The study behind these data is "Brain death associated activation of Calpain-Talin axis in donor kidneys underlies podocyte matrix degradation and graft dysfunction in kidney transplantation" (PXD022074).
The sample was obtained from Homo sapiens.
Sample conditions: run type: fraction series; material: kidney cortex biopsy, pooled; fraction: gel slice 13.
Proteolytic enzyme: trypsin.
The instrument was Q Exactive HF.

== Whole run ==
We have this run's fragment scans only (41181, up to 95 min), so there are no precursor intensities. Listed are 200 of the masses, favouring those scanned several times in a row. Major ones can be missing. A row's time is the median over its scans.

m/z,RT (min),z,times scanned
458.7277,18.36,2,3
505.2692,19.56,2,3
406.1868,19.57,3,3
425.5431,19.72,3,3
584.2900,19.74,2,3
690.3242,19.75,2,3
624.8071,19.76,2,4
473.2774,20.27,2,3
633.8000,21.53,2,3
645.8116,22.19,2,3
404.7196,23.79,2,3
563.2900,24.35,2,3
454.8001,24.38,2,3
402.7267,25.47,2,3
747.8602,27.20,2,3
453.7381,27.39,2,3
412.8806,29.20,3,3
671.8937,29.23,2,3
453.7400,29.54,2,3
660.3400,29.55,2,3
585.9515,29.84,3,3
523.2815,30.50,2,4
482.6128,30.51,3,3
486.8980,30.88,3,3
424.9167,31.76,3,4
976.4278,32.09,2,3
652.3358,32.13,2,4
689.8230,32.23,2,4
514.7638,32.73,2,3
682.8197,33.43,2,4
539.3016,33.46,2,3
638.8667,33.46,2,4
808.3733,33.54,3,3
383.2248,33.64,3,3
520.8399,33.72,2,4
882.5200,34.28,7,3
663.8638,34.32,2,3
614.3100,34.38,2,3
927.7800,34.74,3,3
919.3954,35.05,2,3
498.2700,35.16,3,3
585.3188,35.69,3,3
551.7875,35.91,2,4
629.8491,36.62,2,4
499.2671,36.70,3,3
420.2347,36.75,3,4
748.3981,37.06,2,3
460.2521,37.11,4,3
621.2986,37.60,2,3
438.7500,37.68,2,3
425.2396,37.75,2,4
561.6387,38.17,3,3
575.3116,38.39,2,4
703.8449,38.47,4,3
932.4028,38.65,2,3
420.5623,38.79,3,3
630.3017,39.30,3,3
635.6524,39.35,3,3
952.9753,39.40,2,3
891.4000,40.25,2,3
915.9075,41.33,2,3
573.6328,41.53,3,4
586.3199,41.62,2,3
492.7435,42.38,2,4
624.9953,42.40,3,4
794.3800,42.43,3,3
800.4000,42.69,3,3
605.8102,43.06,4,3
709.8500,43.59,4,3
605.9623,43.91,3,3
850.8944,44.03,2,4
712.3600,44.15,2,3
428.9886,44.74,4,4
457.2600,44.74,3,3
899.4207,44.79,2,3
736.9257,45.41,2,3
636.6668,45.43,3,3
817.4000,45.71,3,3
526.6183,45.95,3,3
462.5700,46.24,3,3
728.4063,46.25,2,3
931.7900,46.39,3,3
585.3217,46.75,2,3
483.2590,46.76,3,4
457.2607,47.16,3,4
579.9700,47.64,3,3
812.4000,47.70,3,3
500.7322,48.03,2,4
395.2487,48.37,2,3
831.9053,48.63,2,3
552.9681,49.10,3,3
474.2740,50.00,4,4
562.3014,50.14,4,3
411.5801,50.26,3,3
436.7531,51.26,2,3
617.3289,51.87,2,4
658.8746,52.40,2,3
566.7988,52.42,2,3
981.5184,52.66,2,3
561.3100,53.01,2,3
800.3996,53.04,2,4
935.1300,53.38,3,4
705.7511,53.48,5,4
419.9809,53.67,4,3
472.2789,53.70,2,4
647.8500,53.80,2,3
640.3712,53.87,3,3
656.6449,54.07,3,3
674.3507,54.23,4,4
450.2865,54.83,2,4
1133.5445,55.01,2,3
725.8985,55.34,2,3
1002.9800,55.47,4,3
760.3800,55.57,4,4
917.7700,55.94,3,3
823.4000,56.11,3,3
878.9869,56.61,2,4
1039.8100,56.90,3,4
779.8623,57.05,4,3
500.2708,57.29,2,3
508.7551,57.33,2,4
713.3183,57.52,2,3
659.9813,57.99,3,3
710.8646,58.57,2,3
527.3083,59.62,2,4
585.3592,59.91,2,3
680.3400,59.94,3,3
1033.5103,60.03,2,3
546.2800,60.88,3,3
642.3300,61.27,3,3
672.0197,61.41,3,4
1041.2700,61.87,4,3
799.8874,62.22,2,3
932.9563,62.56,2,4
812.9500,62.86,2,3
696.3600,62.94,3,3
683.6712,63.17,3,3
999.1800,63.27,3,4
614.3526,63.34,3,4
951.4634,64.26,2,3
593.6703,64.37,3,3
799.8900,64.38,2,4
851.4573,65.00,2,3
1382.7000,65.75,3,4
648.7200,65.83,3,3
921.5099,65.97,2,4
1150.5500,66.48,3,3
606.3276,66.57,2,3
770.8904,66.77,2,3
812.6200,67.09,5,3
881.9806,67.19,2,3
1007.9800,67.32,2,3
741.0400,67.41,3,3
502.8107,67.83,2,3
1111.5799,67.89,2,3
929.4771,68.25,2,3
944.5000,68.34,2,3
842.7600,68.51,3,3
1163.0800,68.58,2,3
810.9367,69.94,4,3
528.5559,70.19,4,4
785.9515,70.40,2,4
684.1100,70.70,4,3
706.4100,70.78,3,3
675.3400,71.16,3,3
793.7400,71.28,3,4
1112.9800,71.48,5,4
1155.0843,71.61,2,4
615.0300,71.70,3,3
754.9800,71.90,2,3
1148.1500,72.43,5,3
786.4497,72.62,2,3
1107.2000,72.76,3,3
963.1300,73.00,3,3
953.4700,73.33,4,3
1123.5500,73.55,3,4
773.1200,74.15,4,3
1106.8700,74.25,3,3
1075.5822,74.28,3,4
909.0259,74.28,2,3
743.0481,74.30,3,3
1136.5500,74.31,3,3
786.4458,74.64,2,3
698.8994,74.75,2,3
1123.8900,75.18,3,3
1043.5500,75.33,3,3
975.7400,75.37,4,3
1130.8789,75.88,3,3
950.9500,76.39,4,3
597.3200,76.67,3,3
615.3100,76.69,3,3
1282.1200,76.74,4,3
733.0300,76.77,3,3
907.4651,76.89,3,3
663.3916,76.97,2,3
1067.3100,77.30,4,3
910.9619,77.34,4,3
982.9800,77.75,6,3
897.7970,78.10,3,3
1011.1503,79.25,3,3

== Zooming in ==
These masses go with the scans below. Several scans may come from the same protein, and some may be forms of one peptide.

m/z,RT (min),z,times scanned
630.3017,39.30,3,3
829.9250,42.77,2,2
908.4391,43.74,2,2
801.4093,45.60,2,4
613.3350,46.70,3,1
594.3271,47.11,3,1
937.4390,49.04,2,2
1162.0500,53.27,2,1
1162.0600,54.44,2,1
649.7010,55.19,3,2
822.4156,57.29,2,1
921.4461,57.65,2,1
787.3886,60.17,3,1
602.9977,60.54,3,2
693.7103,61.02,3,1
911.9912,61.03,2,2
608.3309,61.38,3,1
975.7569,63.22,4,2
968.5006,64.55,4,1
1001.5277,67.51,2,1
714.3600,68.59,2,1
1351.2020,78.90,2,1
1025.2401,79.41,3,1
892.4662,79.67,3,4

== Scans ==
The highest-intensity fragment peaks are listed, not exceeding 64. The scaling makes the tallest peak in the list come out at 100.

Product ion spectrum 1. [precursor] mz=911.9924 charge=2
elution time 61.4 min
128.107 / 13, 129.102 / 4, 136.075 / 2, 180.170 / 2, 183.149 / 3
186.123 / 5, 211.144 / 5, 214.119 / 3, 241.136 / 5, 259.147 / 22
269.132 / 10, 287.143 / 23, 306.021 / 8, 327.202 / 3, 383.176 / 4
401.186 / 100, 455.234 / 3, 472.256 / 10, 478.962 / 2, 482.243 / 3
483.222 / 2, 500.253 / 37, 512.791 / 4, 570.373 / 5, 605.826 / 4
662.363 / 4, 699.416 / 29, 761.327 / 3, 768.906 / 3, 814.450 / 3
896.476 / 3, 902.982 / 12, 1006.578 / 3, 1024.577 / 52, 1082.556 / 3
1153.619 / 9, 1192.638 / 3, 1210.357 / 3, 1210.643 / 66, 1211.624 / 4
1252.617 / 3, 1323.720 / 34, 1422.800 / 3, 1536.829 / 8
Rank 1: (+26)-IM(ox)NVIGEPIDERGPIK
Confidence in the match: 85%
Protein: ATP synthase F(1) complex subunit beta, mitochondrial (ATP5F1B, P06576)
Interpreted peaks:
129.102,y1-18
183.149,internal PI-28
186.123,internal NV-28
211.144,internal PI
214.119,internal NV
259.147,a2
269.132,b2-18
287.143,b2
327.202,internal NVI
383.176,b3-18
401.186,b3
472.256,a4
482.243,b4-18
483.222,b4-17
500.253,b4
512.791,y9^2
570.373,y5
605.826,y11^2
662.363,y12^2
699.416,y6
814.450,y7
902.982,p-18^2
1006.578,y9-18
1024.577,y9
1153.619,y10
1192.638,y11-18
1210.643,y11
1323.720,y12
1422.800,y13
1536.829,y14

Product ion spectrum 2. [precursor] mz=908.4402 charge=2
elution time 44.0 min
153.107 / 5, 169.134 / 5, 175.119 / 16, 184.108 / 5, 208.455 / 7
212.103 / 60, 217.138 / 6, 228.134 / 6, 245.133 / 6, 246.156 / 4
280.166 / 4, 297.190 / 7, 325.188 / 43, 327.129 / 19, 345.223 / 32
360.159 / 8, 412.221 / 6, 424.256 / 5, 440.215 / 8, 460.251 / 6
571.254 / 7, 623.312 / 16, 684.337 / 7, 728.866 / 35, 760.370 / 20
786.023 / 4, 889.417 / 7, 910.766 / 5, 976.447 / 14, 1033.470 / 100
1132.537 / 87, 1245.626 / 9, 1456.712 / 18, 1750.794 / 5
Rank 1: IMDPNIVGSEHYDVAR
Confidence in the match: 99%
Protein: ATP synthase F(1) complex subunit beta, mitochondrial (ATP5F1B, P06576)
Interpreted peaks:
175.119,y1
184.108,internal PN-28
212.103,internal PN
217.138,a2
228.134,internal NI
245.133,b2
246.156,y2
325.188,internal PNI
327.129,internal DPN
345.223,y3
360.159,b3
424.256,internal PNIV
440.215,internal DPNI
460.251,y4
571.254,b5
623.312,y5
684.337,b6
728.866,y13^2
760.370,y6
889.417,y7
976.447,y8
1033.470,y9
1132.537,y10
1245.626,y11
1456.712,y13

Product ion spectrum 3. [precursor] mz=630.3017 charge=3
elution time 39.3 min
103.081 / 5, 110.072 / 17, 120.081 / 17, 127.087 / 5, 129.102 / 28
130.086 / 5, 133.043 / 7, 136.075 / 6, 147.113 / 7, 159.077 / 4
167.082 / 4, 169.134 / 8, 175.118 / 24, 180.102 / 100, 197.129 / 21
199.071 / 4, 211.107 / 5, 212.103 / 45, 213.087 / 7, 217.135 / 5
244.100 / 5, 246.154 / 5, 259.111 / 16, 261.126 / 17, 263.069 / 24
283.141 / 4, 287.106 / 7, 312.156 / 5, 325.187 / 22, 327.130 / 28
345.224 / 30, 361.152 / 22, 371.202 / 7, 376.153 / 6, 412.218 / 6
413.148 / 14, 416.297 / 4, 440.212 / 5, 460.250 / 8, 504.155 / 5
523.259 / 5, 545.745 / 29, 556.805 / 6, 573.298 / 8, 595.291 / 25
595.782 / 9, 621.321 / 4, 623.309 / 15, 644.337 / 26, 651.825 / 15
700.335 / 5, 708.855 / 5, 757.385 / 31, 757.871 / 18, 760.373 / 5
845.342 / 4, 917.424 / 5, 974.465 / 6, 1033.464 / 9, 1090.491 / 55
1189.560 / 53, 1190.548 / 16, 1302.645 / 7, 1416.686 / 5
Relative to scan 2, the neutral mass is about 73.02 Da heavier. Recurring here: scan 2's y1, y2, y3, y4, y5 and y6.
Rank 1: IM(ox)DPNIVGSE(cam)HYDVAR
Confidence in the match: 70%
Protein: ATP synthase F(1) complex subunit beta, mitochondrial (ATP5F1B, P06576), if the peptide is right
Interpreted peaks:
110.072,imm. H
136.075,imm. Y
175.118,y1
197.129,b2-64
212.103,internal PN
213.087,internal DP
246.154,y2
261.126,b2
263.069,internal M(ox)D
312.156,y5^2
325.187,internal PNI
327.130,internal DPN
345.224,y3
376.153,b3
440.212,internal DPNI
460.250,y4
545.745,y9^2
595.291,y10^2
623.309,y5
651.825,y11^2
700.335,b6
708.855,y12^2
757.385,y13^2
760.373,y6
1033.464,y8
1090.491,y9
1189.560,y10
1302.645,y11
1416.686,y12

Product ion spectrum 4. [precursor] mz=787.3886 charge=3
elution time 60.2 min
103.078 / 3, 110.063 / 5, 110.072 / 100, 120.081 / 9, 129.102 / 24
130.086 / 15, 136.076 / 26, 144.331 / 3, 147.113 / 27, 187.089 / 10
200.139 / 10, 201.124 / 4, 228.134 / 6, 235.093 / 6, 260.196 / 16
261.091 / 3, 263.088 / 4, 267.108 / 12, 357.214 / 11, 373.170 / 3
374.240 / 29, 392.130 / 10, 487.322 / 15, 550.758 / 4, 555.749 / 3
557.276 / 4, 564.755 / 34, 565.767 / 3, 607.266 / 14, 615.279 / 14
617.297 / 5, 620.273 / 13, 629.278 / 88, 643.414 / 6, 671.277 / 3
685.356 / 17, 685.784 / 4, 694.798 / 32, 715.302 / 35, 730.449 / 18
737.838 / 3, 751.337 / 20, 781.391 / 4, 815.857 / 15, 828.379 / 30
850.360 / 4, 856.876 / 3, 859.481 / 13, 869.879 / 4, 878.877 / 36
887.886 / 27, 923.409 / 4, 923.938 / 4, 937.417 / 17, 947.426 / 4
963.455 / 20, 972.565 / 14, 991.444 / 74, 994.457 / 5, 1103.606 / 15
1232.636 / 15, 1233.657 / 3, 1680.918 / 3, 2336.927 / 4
Rank 1: (ac)-TREGNDLYHEMIESGVINLK
Confidence in the match: 65%
Protein: ATP synthase F(1) complex subunit beta, mitochondrial (ATP5F1B, P06576), if the peptide is right
Interpreted peaks:
110.072,imm. H
129.102,y1-18
130.086,y1-17
136.076,imm. Y
147.113,y1
200.139,internal IN-28
228.134,internal IN
260.196,y2
261.091,internal EM
267.108,internal HE
357.214,y3-17
373.170,internal ESGV
374.240,y3
487.322,y4
555.749,b9-18^2
564.755,b9^2
620.273,b10-18^2
629.278,b10^2
643.414,y6
685.356,y12^2
685.784,b11-18^2
694.798,b11^2
715.302,b6
730.449,y7
751.337,b12^2
781.391,p-18^3
815.857,b13^2
828.379,b7
850.360,b14-18^2
859.481,y8
878.877,b15-18^2
887.886,b15^2
937.417,b16^2
963.455,a8
972.565,y9
991.444,b8
1103.606,y10
1232.636,y11

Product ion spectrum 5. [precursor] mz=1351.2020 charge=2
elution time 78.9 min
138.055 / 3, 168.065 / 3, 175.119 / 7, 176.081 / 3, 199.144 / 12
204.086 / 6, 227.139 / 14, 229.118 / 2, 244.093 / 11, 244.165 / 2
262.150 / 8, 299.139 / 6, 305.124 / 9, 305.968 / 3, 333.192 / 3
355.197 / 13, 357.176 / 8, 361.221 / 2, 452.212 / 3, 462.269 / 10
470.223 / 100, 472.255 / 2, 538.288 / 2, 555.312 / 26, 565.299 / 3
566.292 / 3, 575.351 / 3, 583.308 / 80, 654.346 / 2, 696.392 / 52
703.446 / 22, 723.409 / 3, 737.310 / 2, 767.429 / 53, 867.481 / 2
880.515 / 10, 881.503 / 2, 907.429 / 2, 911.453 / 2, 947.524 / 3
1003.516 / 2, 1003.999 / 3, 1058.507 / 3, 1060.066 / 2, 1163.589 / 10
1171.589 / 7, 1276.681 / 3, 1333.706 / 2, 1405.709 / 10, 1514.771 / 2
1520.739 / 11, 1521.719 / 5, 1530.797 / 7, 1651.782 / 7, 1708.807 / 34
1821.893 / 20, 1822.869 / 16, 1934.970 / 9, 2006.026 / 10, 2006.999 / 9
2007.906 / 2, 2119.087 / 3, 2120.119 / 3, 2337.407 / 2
Rank 1: (+26)-SLQDIIAILGMDELSEEDKLTVSR
Confidence in the match: 90%
Protein: ATP synthase F(1) complex subunit beta, mitochondrial (ATP5F1B, P06576)
Interpreted peaks:
175.119,y1
199.144,a2
227.139,b2
229.118,internal DI
244.093,internal QD
262.150,y2
355.197,b3
357.176,internal LQD
361.221,y3
452.212,b4-18
462.269,y4
470.223,b4
555.312,a5
565.299,b5-18
575.351,y5
583.308,b5
696.392,b6
703.446,y6
767.429,b7
880.515,b8
911.453,y16^2
947.524,y8
1003.516,y18^2
1060.066,y19^2
1163.589,y10
1276.681,y11
1405.709,y12
1520.739,y13
1651.782,y14
1708.807,y15
1821.893,y16
1934.970,y17
2006.026,y18
2119.087,y19

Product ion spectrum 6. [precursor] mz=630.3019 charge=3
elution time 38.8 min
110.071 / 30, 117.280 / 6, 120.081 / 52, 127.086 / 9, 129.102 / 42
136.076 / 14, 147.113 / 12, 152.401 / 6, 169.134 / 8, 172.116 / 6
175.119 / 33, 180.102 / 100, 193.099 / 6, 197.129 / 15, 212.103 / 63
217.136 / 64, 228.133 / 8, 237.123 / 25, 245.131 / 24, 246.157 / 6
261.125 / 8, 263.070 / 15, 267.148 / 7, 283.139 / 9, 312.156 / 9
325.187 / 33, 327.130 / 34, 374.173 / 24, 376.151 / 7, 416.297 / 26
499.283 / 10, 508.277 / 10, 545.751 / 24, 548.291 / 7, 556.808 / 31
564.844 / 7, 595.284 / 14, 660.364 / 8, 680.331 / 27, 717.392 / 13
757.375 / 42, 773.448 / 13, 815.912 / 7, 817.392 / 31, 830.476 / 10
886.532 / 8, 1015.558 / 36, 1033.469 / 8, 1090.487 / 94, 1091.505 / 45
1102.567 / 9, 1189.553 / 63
Rank 1: IM(ox)DPNIVGSEHYD(cam)VAR
Confidence in the match: 70%
Protein: ATP synthase F(1) complex subunit beta, mitochondrial (ATP5F1B, P06576), if the peptide is right
Interpreted peaks:
110.071,imm. H
136.076,imm. Y
175.119,y1
197.129,b2-64
246.157,y2
261.125,b2
312.156,b3-64
325.187,internal PNI
327.130,internal DPN
376.151,b3
545.751,y9^2
595.284,y10^2
680.331,y5
757.375,y13^2
817.392,y6
1033.469,y8
1090.487,y9
1189.553,y10

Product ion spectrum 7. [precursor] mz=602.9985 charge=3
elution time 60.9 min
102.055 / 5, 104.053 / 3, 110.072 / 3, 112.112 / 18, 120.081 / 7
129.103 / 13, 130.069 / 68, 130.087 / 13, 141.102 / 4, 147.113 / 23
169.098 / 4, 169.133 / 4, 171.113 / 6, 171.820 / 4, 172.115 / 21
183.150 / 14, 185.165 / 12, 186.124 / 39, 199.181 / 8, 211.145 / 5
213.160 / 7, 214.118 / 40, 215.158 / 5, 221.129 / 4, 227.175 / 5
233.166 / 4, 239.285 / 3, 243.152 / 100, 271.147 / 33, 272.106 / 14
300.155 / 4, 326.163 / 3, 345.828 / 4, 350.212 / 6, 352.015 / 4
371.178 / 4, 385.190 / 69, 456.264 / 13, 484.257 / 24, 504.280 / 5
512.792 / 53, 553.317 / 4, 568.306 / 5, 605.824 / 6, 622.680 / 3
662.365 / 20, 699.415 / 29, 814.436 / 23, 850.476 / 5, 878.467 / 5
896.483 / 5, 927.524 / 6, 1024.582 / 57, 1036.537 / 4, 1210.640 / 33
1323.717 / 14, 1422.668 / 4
Relative to scan 1, the neutral mass is about 16.00 Da lighter. Shared peaks include scan 1's y6, y7, y9, y9^2, y11, y11^2, y12 and y12^2. Shifted by that mass: that scan's b2 to 271.147, b3 to 385.190, b4 to 484.257.
Rank 1: (+26)-IMNVIGEPIDERGPIK
Confidence in the match: 90%
Protein: ATP synthase F(1) complex subunit beta, mitochondrial (ATP5F1B, P06576)
Interpreted peaks:
102.055,imm. E
104.053,imm. M
112.112,a1
129.103,y1-18
130.087,y1-17
147.113,y1
171.113,internal IG
183.150,internal PI-28
185.165,internal VI-28
186.124,internal NV-28
211.145,internal PI
213.160,internal VI
214.118,internal NV
243.152,a2
271.147,b2
300.155,internal IGE
350.212,y6^2
385.190,b3
456.264,a4
484.257,b4
504.280,y9-17^2
512.792,y9^2
568.306,y10-18^2
605.824,y11^2
662.365,y12^2
699.415,y6
814.436,y7
927.524,y8
1024.582,y9
1210.640,y11
1323.717,y12

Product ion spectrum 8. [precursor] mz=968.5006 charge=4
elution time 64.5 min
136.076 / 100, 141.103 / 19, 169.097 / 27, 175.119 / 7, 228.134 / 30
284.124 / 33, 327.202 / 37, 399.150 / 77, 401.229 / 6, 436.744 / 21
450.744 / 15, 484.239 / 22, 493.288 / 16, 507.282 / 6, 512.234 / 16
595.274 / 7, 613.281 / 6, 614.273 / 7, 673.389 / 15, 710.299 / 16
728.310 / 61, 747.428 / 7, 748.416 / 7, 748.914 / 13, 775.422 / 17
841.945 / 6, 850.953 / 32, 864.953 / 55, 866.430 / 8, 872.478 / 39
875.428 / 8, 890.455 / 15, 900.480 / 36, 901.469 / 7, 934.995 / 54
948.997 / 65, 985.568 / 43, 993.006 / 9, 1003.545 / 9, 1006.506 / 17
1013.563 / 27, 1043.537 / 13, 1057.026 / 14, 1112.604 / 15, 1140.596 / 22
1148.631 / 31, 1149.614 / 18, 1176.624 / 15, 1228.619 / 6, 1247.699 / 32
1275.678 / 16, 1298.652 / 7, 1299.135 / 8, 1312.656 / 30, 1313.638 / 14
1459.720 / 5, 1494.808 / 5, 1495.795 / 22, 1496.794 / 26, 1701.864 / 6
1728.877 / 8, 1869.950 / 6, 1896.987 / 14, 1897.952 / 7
Rank 1: KGSITSVQAIYVPADDLTDPAPATTFAHLDATTVLS(fo)R
Confidence in the match: 25%
Runners-up: KGSITSVQAIYVPADDLTDPAPATTFAHLDAT(fo)TVLSR 5%; KGSITSVQAIYVPADDLTDPAPATTFAHLDATT(fo)VLSR 5%
Protein: ATP synthase F(1) complex subunit beta, mitochondrial (ATP5F1B, P06576), if the peptide is right
Interpreted peaks, taking the likeliest candidate:
136.076,imm. Y
169.097,b2-17
175.119,y1
228.134,internal VQ
284.124,internal PAD
399.150,internal PADD
401.229,b8^2
436.744,b9^2
493.288,b10^2
512.234,internal PADDL
613.281,internal PADDLT
673.389,b7
775.422,y7
864.953,y16^2
872.478,b9
875.428,y25^3
890.455,y8
900.480,y17^2
948.997,y18^2
985.568,b10
1003.545,y9
1006.506,y19^2
1057.026,y20^2
1140.596,y10
1148.631,b11
1228.619,y23^2
1247.699,b12
1312.656,y25^2
1728.877,y16
1896.987,y18

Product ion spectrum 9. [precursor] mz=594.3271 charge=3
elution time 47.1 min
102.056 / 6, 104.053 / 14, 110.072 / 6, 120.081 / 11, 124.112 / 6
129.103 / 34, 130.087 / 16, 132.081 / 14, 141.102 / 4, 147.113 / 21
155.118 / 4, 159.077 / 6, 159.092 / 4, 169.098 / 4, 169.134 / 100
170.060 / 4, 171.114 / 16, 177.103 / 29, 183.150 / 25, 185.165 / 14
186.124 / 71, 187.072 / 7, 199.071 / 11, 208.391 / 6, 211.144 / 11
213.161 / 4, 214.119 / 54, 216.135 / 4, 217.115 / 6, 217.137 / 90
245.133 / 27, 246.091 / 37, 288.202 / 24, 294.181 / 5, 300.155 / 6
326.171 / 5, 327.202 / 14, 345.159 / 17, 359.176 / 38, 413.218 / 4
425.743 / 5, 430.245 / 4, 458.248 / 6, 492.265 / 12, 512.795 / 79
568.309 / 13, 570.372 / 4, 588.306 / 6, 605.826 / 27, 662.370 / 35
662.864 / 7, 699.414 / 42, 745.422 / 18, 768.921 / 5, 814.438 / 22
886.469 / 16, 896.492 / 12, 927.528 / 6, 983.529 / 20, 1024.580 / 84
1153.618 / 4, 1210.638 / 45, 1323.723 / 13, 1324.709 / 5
Compared with scan 7, the neutral mass is about 26.01 Da lighter. Shared peaks include that scan's y7, y8, y9, y9^2, y11, y11^2, y12 and y12^2. Moved by the same mass: scan 7's b2 to 245.133, b3 to 359.176, b4 to 458.248.
Rank 1: IMNVIGEPIDERGPIK
Confidence in the match: 99%
Protein: ATP synthase F(1) complex subunit beta, mitochondrial (ATP5F1B, P06576)
Interpreted peaks:
102.056,imm. E
104.053,imm. M
129.103,y1-18
130.087,y1-17
147.113,y1
159.077,internal GE-28
171.114,internal IG
183.150,internal PI-28
185.165,internal VI-28
186.124,internal NV-28
187.072,internal GE
211.144,internal PI
213.161,internal VI
214.119,internal NV
217.137,a2
245.133,b2
246.091,internal MN
300.155,internal IGE
326.171,internal PID
327.202,internal NVI
345.159,internal MNV
359.176,b3
430.245,a4
458.248,b4
512.795,y9^2
568.309,y10-18^2
570.372,y5
605.826,y11^2
662.370,y12^2
699.414,y6
768.921,y14^2
814.438,y7
927.528,y8
1024.580,y9
1153.618,y10
1210.638,y11
1323.723,y12

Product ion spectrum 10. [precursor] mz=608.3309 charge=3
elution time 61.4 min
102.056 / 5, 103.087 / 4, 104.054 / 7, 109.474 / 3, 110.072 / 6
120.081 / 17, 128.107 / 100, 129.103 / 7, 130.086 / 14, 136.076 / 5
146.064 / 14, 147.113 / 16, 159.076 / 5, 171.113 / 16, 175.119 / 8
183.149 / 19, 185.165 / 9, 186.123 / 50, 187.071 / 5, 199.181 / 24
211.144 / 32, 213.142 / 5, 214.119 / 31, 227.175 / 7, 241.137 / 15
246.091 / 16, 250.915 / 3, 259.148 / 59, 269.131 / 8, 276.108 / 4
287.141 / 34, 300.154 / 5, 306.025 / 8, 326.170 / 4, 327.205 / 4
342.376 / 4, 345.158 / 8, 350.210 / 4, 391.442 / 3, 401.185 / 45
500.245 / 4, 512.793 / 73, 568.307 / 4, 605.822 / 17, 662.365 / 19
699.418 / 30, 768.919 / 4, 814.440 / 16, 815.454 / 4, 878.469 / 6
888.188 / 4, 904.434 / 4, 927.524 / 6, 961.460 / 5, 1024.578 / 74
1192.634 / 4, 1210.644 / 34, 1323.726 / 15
Same neutral mass as scan 1, at another charge and at about the same time. The peaks in common include that scan's y6, y7, y9, y9^2, y11, y11^2, y12 and y12^2.
Rank 1: (+26)-IM(ox)NVIGEPIDERGPIK
Confidence in the match: 90%
Protein: ATP synthase F(1) complex subunit beta, mitochondrial (ATP5F1B, P06576)
Interpreted peaks:
102.056,imm. E
104.054,imm. M
129.103,y1-18
130.086,y1-17
147.113,y1
159.076,internal GE-28
171.113,internal IG
183.149,internal PI-28
186.123,internal NV-28
187.071,internal GE
211.144,internal PI
214.119,internal NV
259.148,a2
269.131,b2-18
287.141,b2
300.154,internal IGE
326.170,internal PID
327.205,internal NVI
350.210,y6^2
401.185,b3
512.793,y9^2
568.307,y10-18^2
605.822,y11^2
662.365,y12^2
699.418,y6
768.919,y14^2
814.440,y7
927.524,y8
1024.578,y9
1192.634,y11-18
1210.644,y11
1323.726,y12

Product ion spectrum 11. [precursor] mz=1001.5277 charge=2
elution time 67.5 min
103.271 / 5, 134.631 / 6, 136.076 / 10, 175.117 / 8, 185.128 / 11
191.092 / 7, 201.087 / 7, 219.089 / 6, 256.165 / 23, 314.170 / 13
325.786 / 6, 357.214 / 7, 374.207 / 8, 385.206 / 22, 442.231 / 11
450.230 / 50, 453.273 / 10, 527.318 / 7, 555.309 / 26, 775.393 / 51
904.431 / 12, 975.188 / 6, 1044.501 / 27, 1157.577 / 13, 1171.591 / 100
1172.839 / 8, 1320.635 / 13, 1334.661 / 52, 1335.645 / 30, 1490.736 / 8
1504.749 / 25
Rank 1: unidentified

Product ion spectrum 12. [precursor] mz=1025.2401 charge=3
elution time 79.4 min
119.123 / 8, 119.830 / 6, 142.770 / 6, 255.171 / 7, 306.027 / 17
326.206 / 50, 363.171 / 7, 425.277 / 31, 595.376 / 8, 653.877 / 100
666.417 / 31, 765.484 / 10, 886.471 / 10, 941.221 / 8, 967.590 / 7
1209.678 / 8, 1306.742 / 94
Rank 1: (ac)-IVAVIGAVVDVQFDEGLPPILNALEVQGR
Confidence in the match: 40%
Protein: ATP synthase F(1) complex subunit beta, mitochondrial (ATP5F1B, P06576), if the peptide is right
Interpreted peaks:
255.171,b2
326.206,b3
425.277,b4
595.376,b6
653.877,y12^2
666.417,b7
765.484,b8
886.471,y8
1209.678,y11
1306.742,y12

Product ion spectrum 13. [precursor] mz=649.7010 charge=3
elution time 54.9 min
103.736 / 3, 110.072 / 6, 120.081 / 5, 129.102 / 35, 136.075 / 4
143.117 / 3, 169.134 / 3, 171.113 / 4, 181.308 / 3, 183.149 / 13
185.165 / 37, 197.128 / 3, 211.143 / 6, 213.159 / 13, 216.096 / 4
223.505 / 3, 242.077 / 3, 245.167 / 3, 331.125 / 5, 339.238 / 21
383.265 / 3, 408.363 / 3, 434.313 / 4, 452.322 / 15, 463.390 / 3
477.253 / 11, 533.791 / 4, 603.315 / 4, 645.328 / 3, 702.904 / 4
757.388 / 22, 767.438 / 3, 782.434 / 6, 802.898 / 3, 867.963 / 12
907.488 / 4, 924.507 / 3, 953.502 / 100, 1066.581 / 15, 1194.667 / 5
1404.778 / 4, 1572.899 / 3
Rank 1: VLDSGAPIKIPVGPET(fo)LGR
Confidence in the match: 35%
Protein: ATP synthase F(1) complex subunit beta, mitochondrial (ATP5F1B, P06576), if the peptide is right
Interpreted peaks:
143.117,internal LG-28
169.134,internal PV-28
171.113,internal LG
183.149,internal PI-28
185.165,a2
197.128,internal PV
211.143,internal PI
213.159,b2
216.096,internal SGA
331.125,internal DSGA
339.238,internal PIK
452.322,internal PIKI
477.253,y9^2
533.791,y10^2
603.315,y5
702.904,y13^2
757.388,y7
867.963,y17^2
924.507,y18^2
953.502,y9
1066.581,y10
1194.667,y11

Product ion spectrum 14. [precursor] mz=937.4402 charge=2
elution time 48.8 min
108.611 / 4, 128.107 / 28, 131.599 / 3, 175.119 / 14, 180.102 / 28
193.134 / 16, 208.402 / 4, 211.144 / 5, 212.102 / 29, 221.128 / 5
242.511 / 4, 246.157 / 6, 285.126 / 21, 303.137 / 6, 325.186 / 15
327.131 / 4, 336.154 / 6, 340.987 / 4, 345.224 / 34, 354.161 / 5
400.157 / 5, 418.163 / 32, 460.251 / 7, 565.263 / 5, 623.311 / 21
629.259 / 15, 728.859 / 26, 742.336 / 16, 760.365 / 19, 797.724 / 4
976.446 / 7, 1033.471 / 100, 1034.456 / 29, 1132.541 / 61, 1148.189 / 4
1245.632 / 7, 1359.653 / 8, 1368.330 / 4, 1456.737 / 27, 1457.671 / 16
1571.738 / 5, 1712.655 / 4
Compared with scan 2, the neutral mass is about 58.00 Da heavier. Recurring here: that scan's y5, y6, y8, y9, y10, y11, y13 and y13^2. Moved by the same mass: scan 2's b2 to 303.137, b3 to 418.163, b5 to 629.259, b6 to 742.336.
Rank 1: (ac)-IM(ox)DPNIVGSEHYDVAR
Confidence in the match: 90%
Protein: ATP synthase F(1) complex subunit beta, mitochondrial (ATP5F1B, P06576)
Interpreted peaks:
128.107,a1
175.119,y1
212.102,internal PN
246.157,y2
285.126,b2-18
303.137,b2
325.186,internal PNI
327.131,internal DPN
345.224,y3
400.157,b3-18
418.163,b3
460.251,y4
565.263,b5-64
623.311,y5
629.259,b5
728.859,y13^2
742.336,b6
760.365,y6
976.446,y8
1033.471,y9
1132.541,y10
1245.632,y11
1359.653,y12
1456.737,y13
1571.738,y14

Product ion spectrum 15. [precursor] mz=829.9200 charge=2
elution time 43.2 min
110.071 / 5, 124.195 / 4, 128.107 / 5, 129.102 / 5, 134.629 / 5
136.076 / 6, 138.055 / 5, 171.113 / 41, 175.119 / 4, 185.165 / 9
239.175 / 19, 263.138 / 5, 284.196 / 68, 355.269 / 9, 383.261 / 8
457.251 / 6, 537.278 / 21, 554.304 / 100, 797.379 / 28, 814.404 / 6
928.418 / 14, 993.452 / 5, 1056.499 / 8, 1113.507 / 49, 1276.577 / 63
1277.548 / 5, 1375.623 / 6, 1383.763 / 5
Rank 1: not identified

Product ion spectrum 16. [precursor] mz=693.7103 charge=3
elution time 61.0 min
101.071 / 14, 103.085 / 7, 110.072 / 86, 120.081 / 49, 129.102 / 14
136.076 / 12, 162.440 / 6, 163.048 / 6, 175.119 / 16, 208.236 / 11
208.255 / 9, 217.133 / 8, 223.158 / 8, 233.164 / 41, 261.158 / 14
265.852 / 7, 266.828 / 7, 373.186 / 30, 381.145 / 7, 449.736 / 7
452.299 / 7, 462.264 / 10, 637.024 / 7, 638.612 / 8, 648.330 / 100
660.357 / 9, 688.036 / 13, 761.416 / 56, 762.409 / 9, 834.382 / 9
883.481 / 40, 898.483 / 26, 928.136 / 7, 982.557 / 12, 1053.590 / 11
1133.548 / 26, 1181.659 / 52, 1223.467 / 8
Rank 1: unknown

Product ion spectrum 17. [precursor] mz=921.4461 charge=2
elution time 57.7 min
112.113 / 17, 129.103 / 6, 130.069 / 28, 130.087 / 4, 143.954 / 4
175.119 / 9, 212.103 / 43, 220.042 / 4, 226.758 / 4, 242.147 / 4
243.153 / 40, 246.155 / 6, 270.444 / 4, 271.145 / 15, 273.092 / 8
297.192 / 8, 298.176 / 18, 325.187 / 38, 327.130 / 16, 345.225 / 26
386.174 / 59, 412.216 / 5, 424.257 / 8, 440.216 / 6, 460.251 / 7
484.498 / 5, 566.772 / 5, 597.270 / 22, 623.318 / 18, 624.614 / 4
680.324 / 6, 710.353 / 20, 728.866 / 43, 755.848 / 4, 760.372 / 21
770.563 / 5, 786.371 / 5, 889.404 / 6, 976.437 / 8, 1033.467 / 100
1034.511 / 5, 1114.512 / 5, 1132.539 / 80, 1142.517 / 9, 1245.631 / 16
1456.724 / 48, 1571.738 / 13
Against scan 2, this peptide measures about 26.01 Da heavier. Recurring here: that scan's y6, y7, y8, y9, y10, y11, y13 and y13^2. Moved by the same mass: that scan's b2 to 271.145, b3 to 386.174, b5 to 597.270, b6 to 710.353.
Rank 1: (+26)-IMDPNIVGSEHYDVAR
Confidence in the match: 85%
Protein: ATP synthase F(1) complex subunit beta, mitochondrial (ATP5F1B, P06576)
Interpreted peaks:
112.113,a1
175.119,y1
212.103,internal PN
243.153,a2
246.155,y2
271.145,b2
325.187,internal PNI
327.130,internal DPN
345.225,y3
386.174,b3
424.257,internal PNIV
440.216,internal DPNI
460.251,y4
566.772,y10^2
597.270,b5
623.318,y5
680.324,y12^2
710.353,b6
728.866,y13^2
760.372,y6
786.371,y14^2
889.404,y7
976.437,y8
1033.467,y9
1114.512,y10-18
1132.539,y10
1245.631,y11
1456.724,y13
1571.738,y14

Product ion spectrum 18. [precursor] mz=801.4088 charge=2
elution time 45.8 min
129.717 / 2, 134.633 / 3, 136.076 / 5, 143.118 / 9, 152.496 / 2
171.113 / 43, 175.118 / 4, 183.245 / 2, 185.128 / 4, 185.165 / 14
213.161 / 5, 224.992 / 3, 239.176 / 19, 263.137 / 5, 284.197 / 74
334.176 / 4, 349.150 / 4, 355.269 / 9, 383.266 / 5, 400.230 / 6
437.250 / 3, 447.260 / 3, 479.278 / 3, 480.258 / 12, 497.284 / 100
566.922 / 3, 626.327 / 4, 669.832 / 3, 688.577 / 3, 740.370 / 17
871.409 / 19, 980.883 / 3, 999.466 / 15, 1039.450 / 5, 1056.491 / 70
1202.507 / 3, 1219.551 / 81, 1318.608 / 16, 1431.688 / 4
Rank 1: VALVYGQMNEPPGAR
Confidence in the match: 99%
Protein: ATP synthase F(1) complex subunit beta, mitochondrial (ATP5F1B, P06576)
Interpreted peaks:
136.076,imm. Y
143.118,a2
171.113,b2
175.118,y1
185.128,internal AL
185.165,internal LV-28
213.161,internal LV
263.137,internal VY
284.197,b3
349.150,internal YGQ
355.269,a4
383.266,b4
400.230,y4
447.260,internal ALVY
480.258,y5-17
497.284,y5
626.327,y6
740.370,y7
871.409,y8
999.466,y9
1056.491,y10
1219.551,y11

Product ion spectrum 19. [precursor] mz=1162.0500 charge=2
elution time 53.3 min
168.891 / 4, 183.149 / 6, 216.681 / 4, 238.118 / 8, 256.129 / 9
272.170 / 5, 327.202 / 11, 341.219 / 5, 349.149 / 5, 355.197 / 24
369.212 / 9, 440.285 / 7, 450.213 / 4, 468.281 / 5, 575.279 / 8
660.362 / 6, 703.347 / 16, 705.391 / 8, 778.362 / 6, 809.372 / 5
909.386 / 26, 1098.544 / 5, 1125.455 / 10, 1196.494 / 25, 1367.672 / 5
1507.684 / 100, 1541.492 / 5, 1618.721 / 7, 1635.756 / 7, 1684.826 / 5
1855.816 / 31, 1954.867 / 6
Rank 1: IPSAVGYQPTLATDMGTM(cam)QER
Confidence in the match: 20%
Runners-up: IPSAVGYQPTLATDMGTMQE(cam)R 15%
Protein: ATP synthase F(1) complex subunit beta, mitochondrial (ATP5F1B, P06576), if the peptide is right
Interpreted peaks, taking the likeliest candidate:
183.149,a2
238.118,internal PSA-18
256.129,internal PSA
341.219,a4
349.149,internal GYQ
355.197,internal PSAV
369.212,b4
440.285,a5
468.281,b5
575.279,internal PSAVGY
778.362,y6
809.372,y14-18^2
909.386,y7
1125.455,y9
1196.494,y10
1507.684,y13
1618.721,y14-17
1635.756,y14
1855.816,y16
1954.867,y17

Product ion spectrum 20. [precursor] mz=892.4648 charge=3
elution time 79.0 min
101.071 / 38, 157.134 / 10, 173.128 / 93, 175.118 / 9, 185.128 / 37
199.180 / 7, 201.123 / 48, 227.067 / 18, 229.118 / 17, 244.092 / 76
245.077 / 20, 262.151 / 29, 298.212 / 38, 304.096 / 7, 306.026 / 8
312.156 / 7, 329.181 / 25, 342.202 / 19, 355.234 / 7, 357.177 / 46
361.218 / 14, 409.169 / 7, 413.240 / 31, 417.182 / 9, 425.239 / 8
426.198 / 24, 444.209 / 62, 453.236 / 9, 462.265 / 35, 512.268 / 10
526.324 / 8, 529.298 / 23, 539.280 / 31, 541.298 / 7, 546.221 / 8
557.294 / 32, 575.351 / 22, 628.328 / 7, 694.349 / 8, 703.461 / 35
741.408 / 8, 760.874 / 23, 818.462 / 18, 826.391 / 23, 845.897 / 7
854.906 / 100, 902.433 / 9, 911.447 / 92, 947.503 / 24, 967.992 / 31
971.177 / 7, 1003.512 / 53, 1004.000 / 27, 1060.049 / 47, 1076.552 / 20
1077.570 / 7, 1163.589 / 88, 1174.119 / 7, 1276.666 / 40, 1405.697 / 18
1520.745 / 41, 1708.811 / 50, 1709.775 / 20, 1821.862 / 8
Relative to scan 5, the neutral mass is about 26.02 Da lighter. The peaks in common include that scan's y11, y12, y13, y15, y16, y16^2, y18^2 and y19^2. Moved by the same mass: that scan's b2 to 201.123, b3 to 329.181, b4 to 444.209, b5 to 557.294, b7 to 741.408.
Rank 1: SLQDIIAILGMDELSEEDKLTVSR
Confidence in the match: 99%
Protein: ATP synthase F(1) complex subunit beta, mitochondrial (ATP5F1B, P06576)
Interpreted peaks:
101.071,imm. Q
157.134,internal IA-28
173.128,a2
175.118,y1
185.128,internal IA
201.123,b2
227.067,internal DE-18
229.118,internal DI
244.092,internal QD
245.077,internal DE
262.151,y2
298.212,internal IIA
304.096,internal GMD
312.156,b3-17
329.181,b3
342.202,internal DII
355.234,internal AILG
357.177,internal LQD
361.218,y3
413.240,internal DIIA
417.182,internal LGMD
426.198,b4-18
444.209,b4
462.265,y4
529.298,a5
539.280,b5-18
557.294,b5
575.351,y5
694.349,y12-18^2
741.408,b7
760.874,y13^2
818.462,y7
826.391,y14^2
845.897,y15-18^2
854.906,y15^2
902.433,y16-18^2
911.447,y16^2
947.503,y8
967.992,y17^2
1003.512,y18^2
1060.049,y19^2
1076.552,y9
1163.589,y10
1174.119,y21^2
1276.666,y11
1405.697,y12
1520.745,y13
1708.811,y15
1821.862,y16

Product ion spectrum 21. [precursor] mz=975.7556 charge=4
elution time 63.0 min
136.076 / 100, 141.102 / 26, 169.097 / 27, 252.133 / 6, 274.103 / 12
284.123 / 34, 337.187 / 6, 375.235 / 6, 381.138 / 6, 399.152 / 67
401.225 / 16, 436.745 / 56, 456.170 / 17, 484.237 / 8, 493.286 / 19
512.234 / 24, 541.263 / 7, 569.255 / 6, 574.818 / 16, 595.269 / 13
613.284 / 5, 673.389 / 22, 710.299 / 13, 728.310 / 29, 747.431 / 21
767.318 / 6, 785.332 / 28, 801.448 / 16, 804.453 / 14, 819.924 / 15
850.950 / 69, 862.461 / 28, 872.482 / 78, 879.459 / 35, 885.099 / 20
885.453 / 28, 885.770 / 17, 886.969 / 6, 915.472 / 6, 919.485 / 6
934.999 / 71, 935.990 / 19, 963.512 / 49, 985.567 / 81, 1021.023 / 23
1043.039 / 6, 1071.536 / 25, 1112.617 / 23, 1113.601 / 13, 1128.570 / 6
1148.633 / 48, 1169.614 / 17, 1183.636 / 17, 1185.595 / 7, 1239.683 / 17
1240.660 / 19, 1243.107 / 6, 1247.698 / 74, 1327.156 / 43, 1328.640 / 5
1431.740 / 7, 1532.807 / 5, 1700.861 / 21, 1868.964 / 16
Rank 1: KGSITSVQAIYVPADDLTD(cam)PAPATTFAHLDATTVLSR
Confidence in the match: 80%
Protein: ATP synthase F(1) complex subunit beta, mitochondrial (ATP5F1B, P06576), if the peptide is right
Interpreted peaks:
136.076,imm. Y
169.097,b2-17
274.103,internal TD(cam)
284.123,internal PAD
337.187,internal PAPA
375.235,y3
399.152,internal PADD
401.225,b8^2
436.745,b9^2
484.237,internal LTD(cam)P
493.286,b10^2
512.234,internal PADDL
574.818,b11^2
613.284,internal PADDLT
673.389,b7
747.431,y7
801.448,b8
850.950,y16^2
862.461,y8
872.482,b9
885.099,y25^3
934.999,y18^2
985.567,b10
1021.023,y19^2
1071.536,y20^2
1112.617,y10
1148.633,b11
1183.636,y11
1185.595,y22^2
1243.107,y23^2
1247.698,b12
1327.156,y25^2
1431.740,y13
1532.807,y14
1868.964,y18

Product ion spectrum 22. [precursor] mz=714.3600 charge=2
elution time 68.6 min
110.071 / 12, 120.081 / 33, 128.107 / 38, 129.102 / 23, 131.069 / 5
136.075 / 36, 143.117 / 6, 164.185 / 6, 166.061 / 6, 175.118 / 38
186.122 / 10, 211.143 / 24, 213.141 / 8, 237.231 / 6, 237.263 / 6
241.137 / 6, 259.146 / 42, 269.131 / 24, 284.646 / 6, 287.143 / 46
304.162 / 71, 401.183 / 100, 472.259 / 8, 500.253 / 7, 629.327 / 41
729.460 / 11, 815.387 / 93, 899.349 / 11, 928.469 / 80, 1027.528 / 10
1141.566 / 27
Compared with scan 1, this peptide measures about 395.26 Da lighter. Recurring here: scan 1's b2, b3 and b4. Moved by the same mass: scan 1's y9 to 629.327 (y5 here), y11 to 815.387 (y7 here), y12 to 928.469 (y8 here), y13 to 1027.528 (y9 here), y14 to 1141.566 (y10 here).
Rank 1: (+26)-IM(ox)NVIGEPIDER
Confidence in the match: 85%
Protein: ATP synthase F(1) complex subunit beta, mitochondrial (ATP5F1B, P06576)
Interpreted peaks:
175.118,y1
211.143,internal PI
259.146,a2
269.131,b2-18
287.143,b2
304.162,y2
401.183,b3
472.259,a4
500.253,b4
629.327,y5
815.387,y7
928.469,y8
1027.528,y9
1141.566,y10

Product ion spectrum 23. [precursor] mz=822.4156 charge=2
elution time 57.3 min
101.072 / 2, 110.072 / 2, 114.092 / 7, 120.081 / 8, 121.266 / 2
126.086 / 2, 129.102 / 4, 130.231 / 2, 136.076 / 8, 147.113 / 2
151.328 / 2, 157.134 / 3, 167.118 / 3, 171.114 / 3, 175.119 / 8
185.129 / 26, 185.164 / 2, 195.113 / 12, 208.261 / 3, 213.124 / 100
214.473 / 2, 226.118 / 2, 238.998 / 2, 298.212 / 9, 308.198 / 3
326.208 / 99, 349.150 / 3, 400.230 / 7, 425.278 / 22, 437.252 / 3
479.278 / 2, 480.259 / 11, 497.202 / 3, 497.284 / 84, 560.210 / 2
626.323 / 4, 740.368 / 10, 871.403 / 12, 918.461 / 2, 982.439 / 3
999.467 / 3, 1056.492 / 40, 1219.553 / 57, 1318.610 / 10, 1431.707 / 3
Compared with scan 18, this peptide measures about 42.01 Da heavier. The peaks in common include scan 18's y4, y5, y6, y7, y8, y9, y10 and y11. Moved by the same mass: that scan's b2 to 213.124, b3 to 326.208, b4 to 425.278.
Rank 1: (ac)-VALVYGQMNEPPGAR
Confidence in the match: 85%
Protein: ATP synthase F(1) complex subunit beta, mitochondrial (ATP5F1B, P06576)
Interpreted peaks:
101.072,imm. Q
114.092,a1
136.076,imm. Y
175.119,y1
185.129,a2
195.113,b2-18
213.124,b2
226.118,internal PGA
298.212,a3
308.198,b3-18
326.208,b3
349.150,internal YGQ
400.230,y4
425.278,b4
480.259,y5-17
497.284,y5
626.323,y6
740.368,y7
871.403,y8
982.439,y9-17
999.467,y9
1056.492,y10
1219.553,y11
1318.610,y12
1431.707,y13

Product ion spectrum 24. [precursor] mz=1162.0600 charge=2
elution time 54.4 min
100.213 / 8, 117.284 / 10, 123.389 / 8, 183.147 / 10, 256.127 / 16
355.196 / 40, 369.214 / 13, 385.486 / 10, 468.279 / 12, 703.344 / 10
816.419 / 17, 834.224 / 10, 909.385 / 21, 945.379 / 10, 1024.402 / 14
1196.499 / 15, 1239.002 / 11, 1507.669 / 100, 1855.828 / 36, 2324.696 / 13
Rank 1: IPSAVGYQPTLATDMGTMQE(cam)R
Confidence in the match: 15%
Runners-up: IPSAVGYQPTLATDMGTM(cam)QER 15%; IPSAVGYQPTLATDM(cam)GTMQER 10%
Protein: ATP synthase F(1) complex subunit beta, mitochondrial (ATP5F1B, P06576), if the peptide is right
Interpreted peaks, taking the likeliest candidate:
183.147,a2
256.127,internal PSA
355.196,internal PSAV
369.214,b4
468.279,b5
816.419,b8
909.385,y7
1024.402,y8
1196.499,y10
1507.669,y13
1855.828,y16

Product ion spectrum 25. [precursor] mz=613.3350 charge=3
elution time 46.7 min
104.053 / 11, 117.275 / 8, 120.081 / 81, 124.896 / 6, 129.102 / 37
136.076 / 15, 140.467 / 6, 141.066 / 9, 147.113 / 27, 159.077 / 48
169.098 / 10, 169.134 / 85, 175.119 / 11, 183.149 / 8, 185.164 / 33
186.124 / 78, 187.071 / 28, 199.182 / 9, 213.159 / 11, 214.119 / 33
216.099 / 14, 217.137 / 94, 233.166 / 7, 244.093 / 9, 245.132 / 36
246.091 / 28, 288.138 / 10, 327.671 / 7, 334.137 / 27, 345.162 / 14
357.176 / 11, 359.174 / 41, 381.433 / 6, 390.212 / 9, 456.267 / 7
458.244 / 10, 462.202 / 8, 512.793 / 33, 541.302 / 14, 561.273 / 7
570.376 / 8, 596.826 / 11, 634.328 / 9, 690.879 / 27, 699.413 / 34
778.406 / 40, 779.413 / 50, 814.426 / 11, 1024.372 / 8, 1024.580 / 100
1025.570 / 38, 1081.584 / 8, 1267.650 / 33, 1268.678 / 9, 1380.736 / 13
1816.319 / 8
Against scan 9, the neutral mass is about 57.02 Da heavier. Recurring here: that scan's b2, b3, b4, y1, y5, y6, y9 and y9^2. Moved by the same mass, divided by the ion's charge: that scan's y11 to 1267.650, y11^2 to 634.328, y12 to 1380.736, y12^2 to 690.879.
Rank 1: IMNVIGE(cam)PIDERGPIK
Confidence in the match: 70%
Protein: ATP synthase F(1) complex subunit beta, mitochondrial (ATP5F1B, P06576), if the peptide is right
Interpreted peaks:
104.053,imm. M
129.102,y1-18
147.113,y1
217.137,a2
245.132,b2
345.162,internal MNV
357.176,internal IGE(cam)
359.174,b3
458.244,b4
512.793,y9^2
570.376,y5
596.826,y10-18^2
634.328,y11^2
690.879,y12^2
699.413,y6
1024.580,y9
1267.650,y11
1380.736,y12

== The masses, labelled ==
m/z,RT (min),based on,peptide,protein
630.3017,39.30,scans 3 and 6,IM(ox)DPNIVGSE(cam)HYDVAR (uncertain),"ATP5F1B, if the peptide is right"
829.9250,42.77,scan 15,no label,-
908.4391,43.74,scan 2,IMDPNIVGSEHYDVAR,ATP5F1B
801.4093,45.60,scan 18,VALVYGQMNEPPGAR,ATP5F1B
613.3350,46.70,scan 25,IMNVIGE(cam)PIDERGPIK (uncertain),"ATP5F1B, if the peptide is right"
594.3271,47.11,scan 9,IMNVIGEPIDERGPIK,ATP5F1B
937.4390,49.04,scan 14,(ac)-IM(ox)DPNIVGSEHYDVAR,ATP5F1B
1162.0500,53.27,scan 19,IPSAVGYQPTLATDMGTM(cam)QER (only a guess),"ATP5F1B, if the peptide is right"
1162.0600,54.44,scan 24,IPSAVGYQPTLATDMGTMQE(cam)R (only a guess),"ATP5F1B, if the peptide is right"
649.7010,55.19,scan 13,VLDSGAPIKIPVGPET(fo)LGR (only a guess),"ATP5F1B, if the peptide is right"
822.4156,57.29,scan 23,(ac)-VALVYGQMNEPPGAR,ATP5F1B
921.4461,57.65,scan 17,(+26)-IMDPNIVGSEHYDVAR,ATP5F1B
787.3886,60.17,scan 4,(ac)-TREGNDLYHEMIESGVINLK (uncertain),"ATP5F1B, if the peptide is right"
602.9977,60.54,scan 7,(+26)-IMNVIGEPIDERGPIK,ATP5F1B
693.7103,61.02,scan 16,no label,-
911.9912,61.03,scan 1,(+26)-IM(ox)NVIGEPIDERGPIK,ATP5F1B
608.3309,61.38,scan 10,(+26)-IM(ox)NVIGEPIDERGPIK,ATP5F1B
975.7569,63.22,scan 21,KGSITSVQAIYVPADDLTD(cam)PAPATTFAHLDATTVLSR (uncertain),"ATP5F1B, if the peptide is right"
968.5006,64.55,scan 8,KGSITSVQAIYVPADDLTDPAPATTFAHLDATTVLS(fo)R (only a guess),"ATP5F1B, if the peptide is right"
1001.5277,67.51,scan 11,no label,-
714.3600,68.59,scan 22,(+26)-IM(ox)NVIGEPIDER,ATP5F1B
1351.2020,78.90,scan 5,(+26)-SLQDIIAILGMDELSEEDKLTVSR,ATP5F1B
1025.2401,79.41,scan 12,(ac)-IVAVIGAVVDVQFDEGLPPILNALEVQGR (only a guess),"ATP5F1B, if the peptide is right"
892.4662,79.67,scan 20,SLQDIIAILGMDELSEEDKLTVSR,ATP5F1B

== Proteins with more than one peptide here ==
- Scans 1, 2, 5, 7, 9, 10, 14, 17, 18, 20, 22 and 23: 5 peptides of ATP synthase F(1) complex subunit beta, mitochondrial (ATP5F1B, P06576). These scans cover residues 144-159, 265-279, 407-422 and 433-456 of its 529 residues. Scans 3, 4, 6, 8, 12, 13, 19, 21, 24 and 25 may belong here too.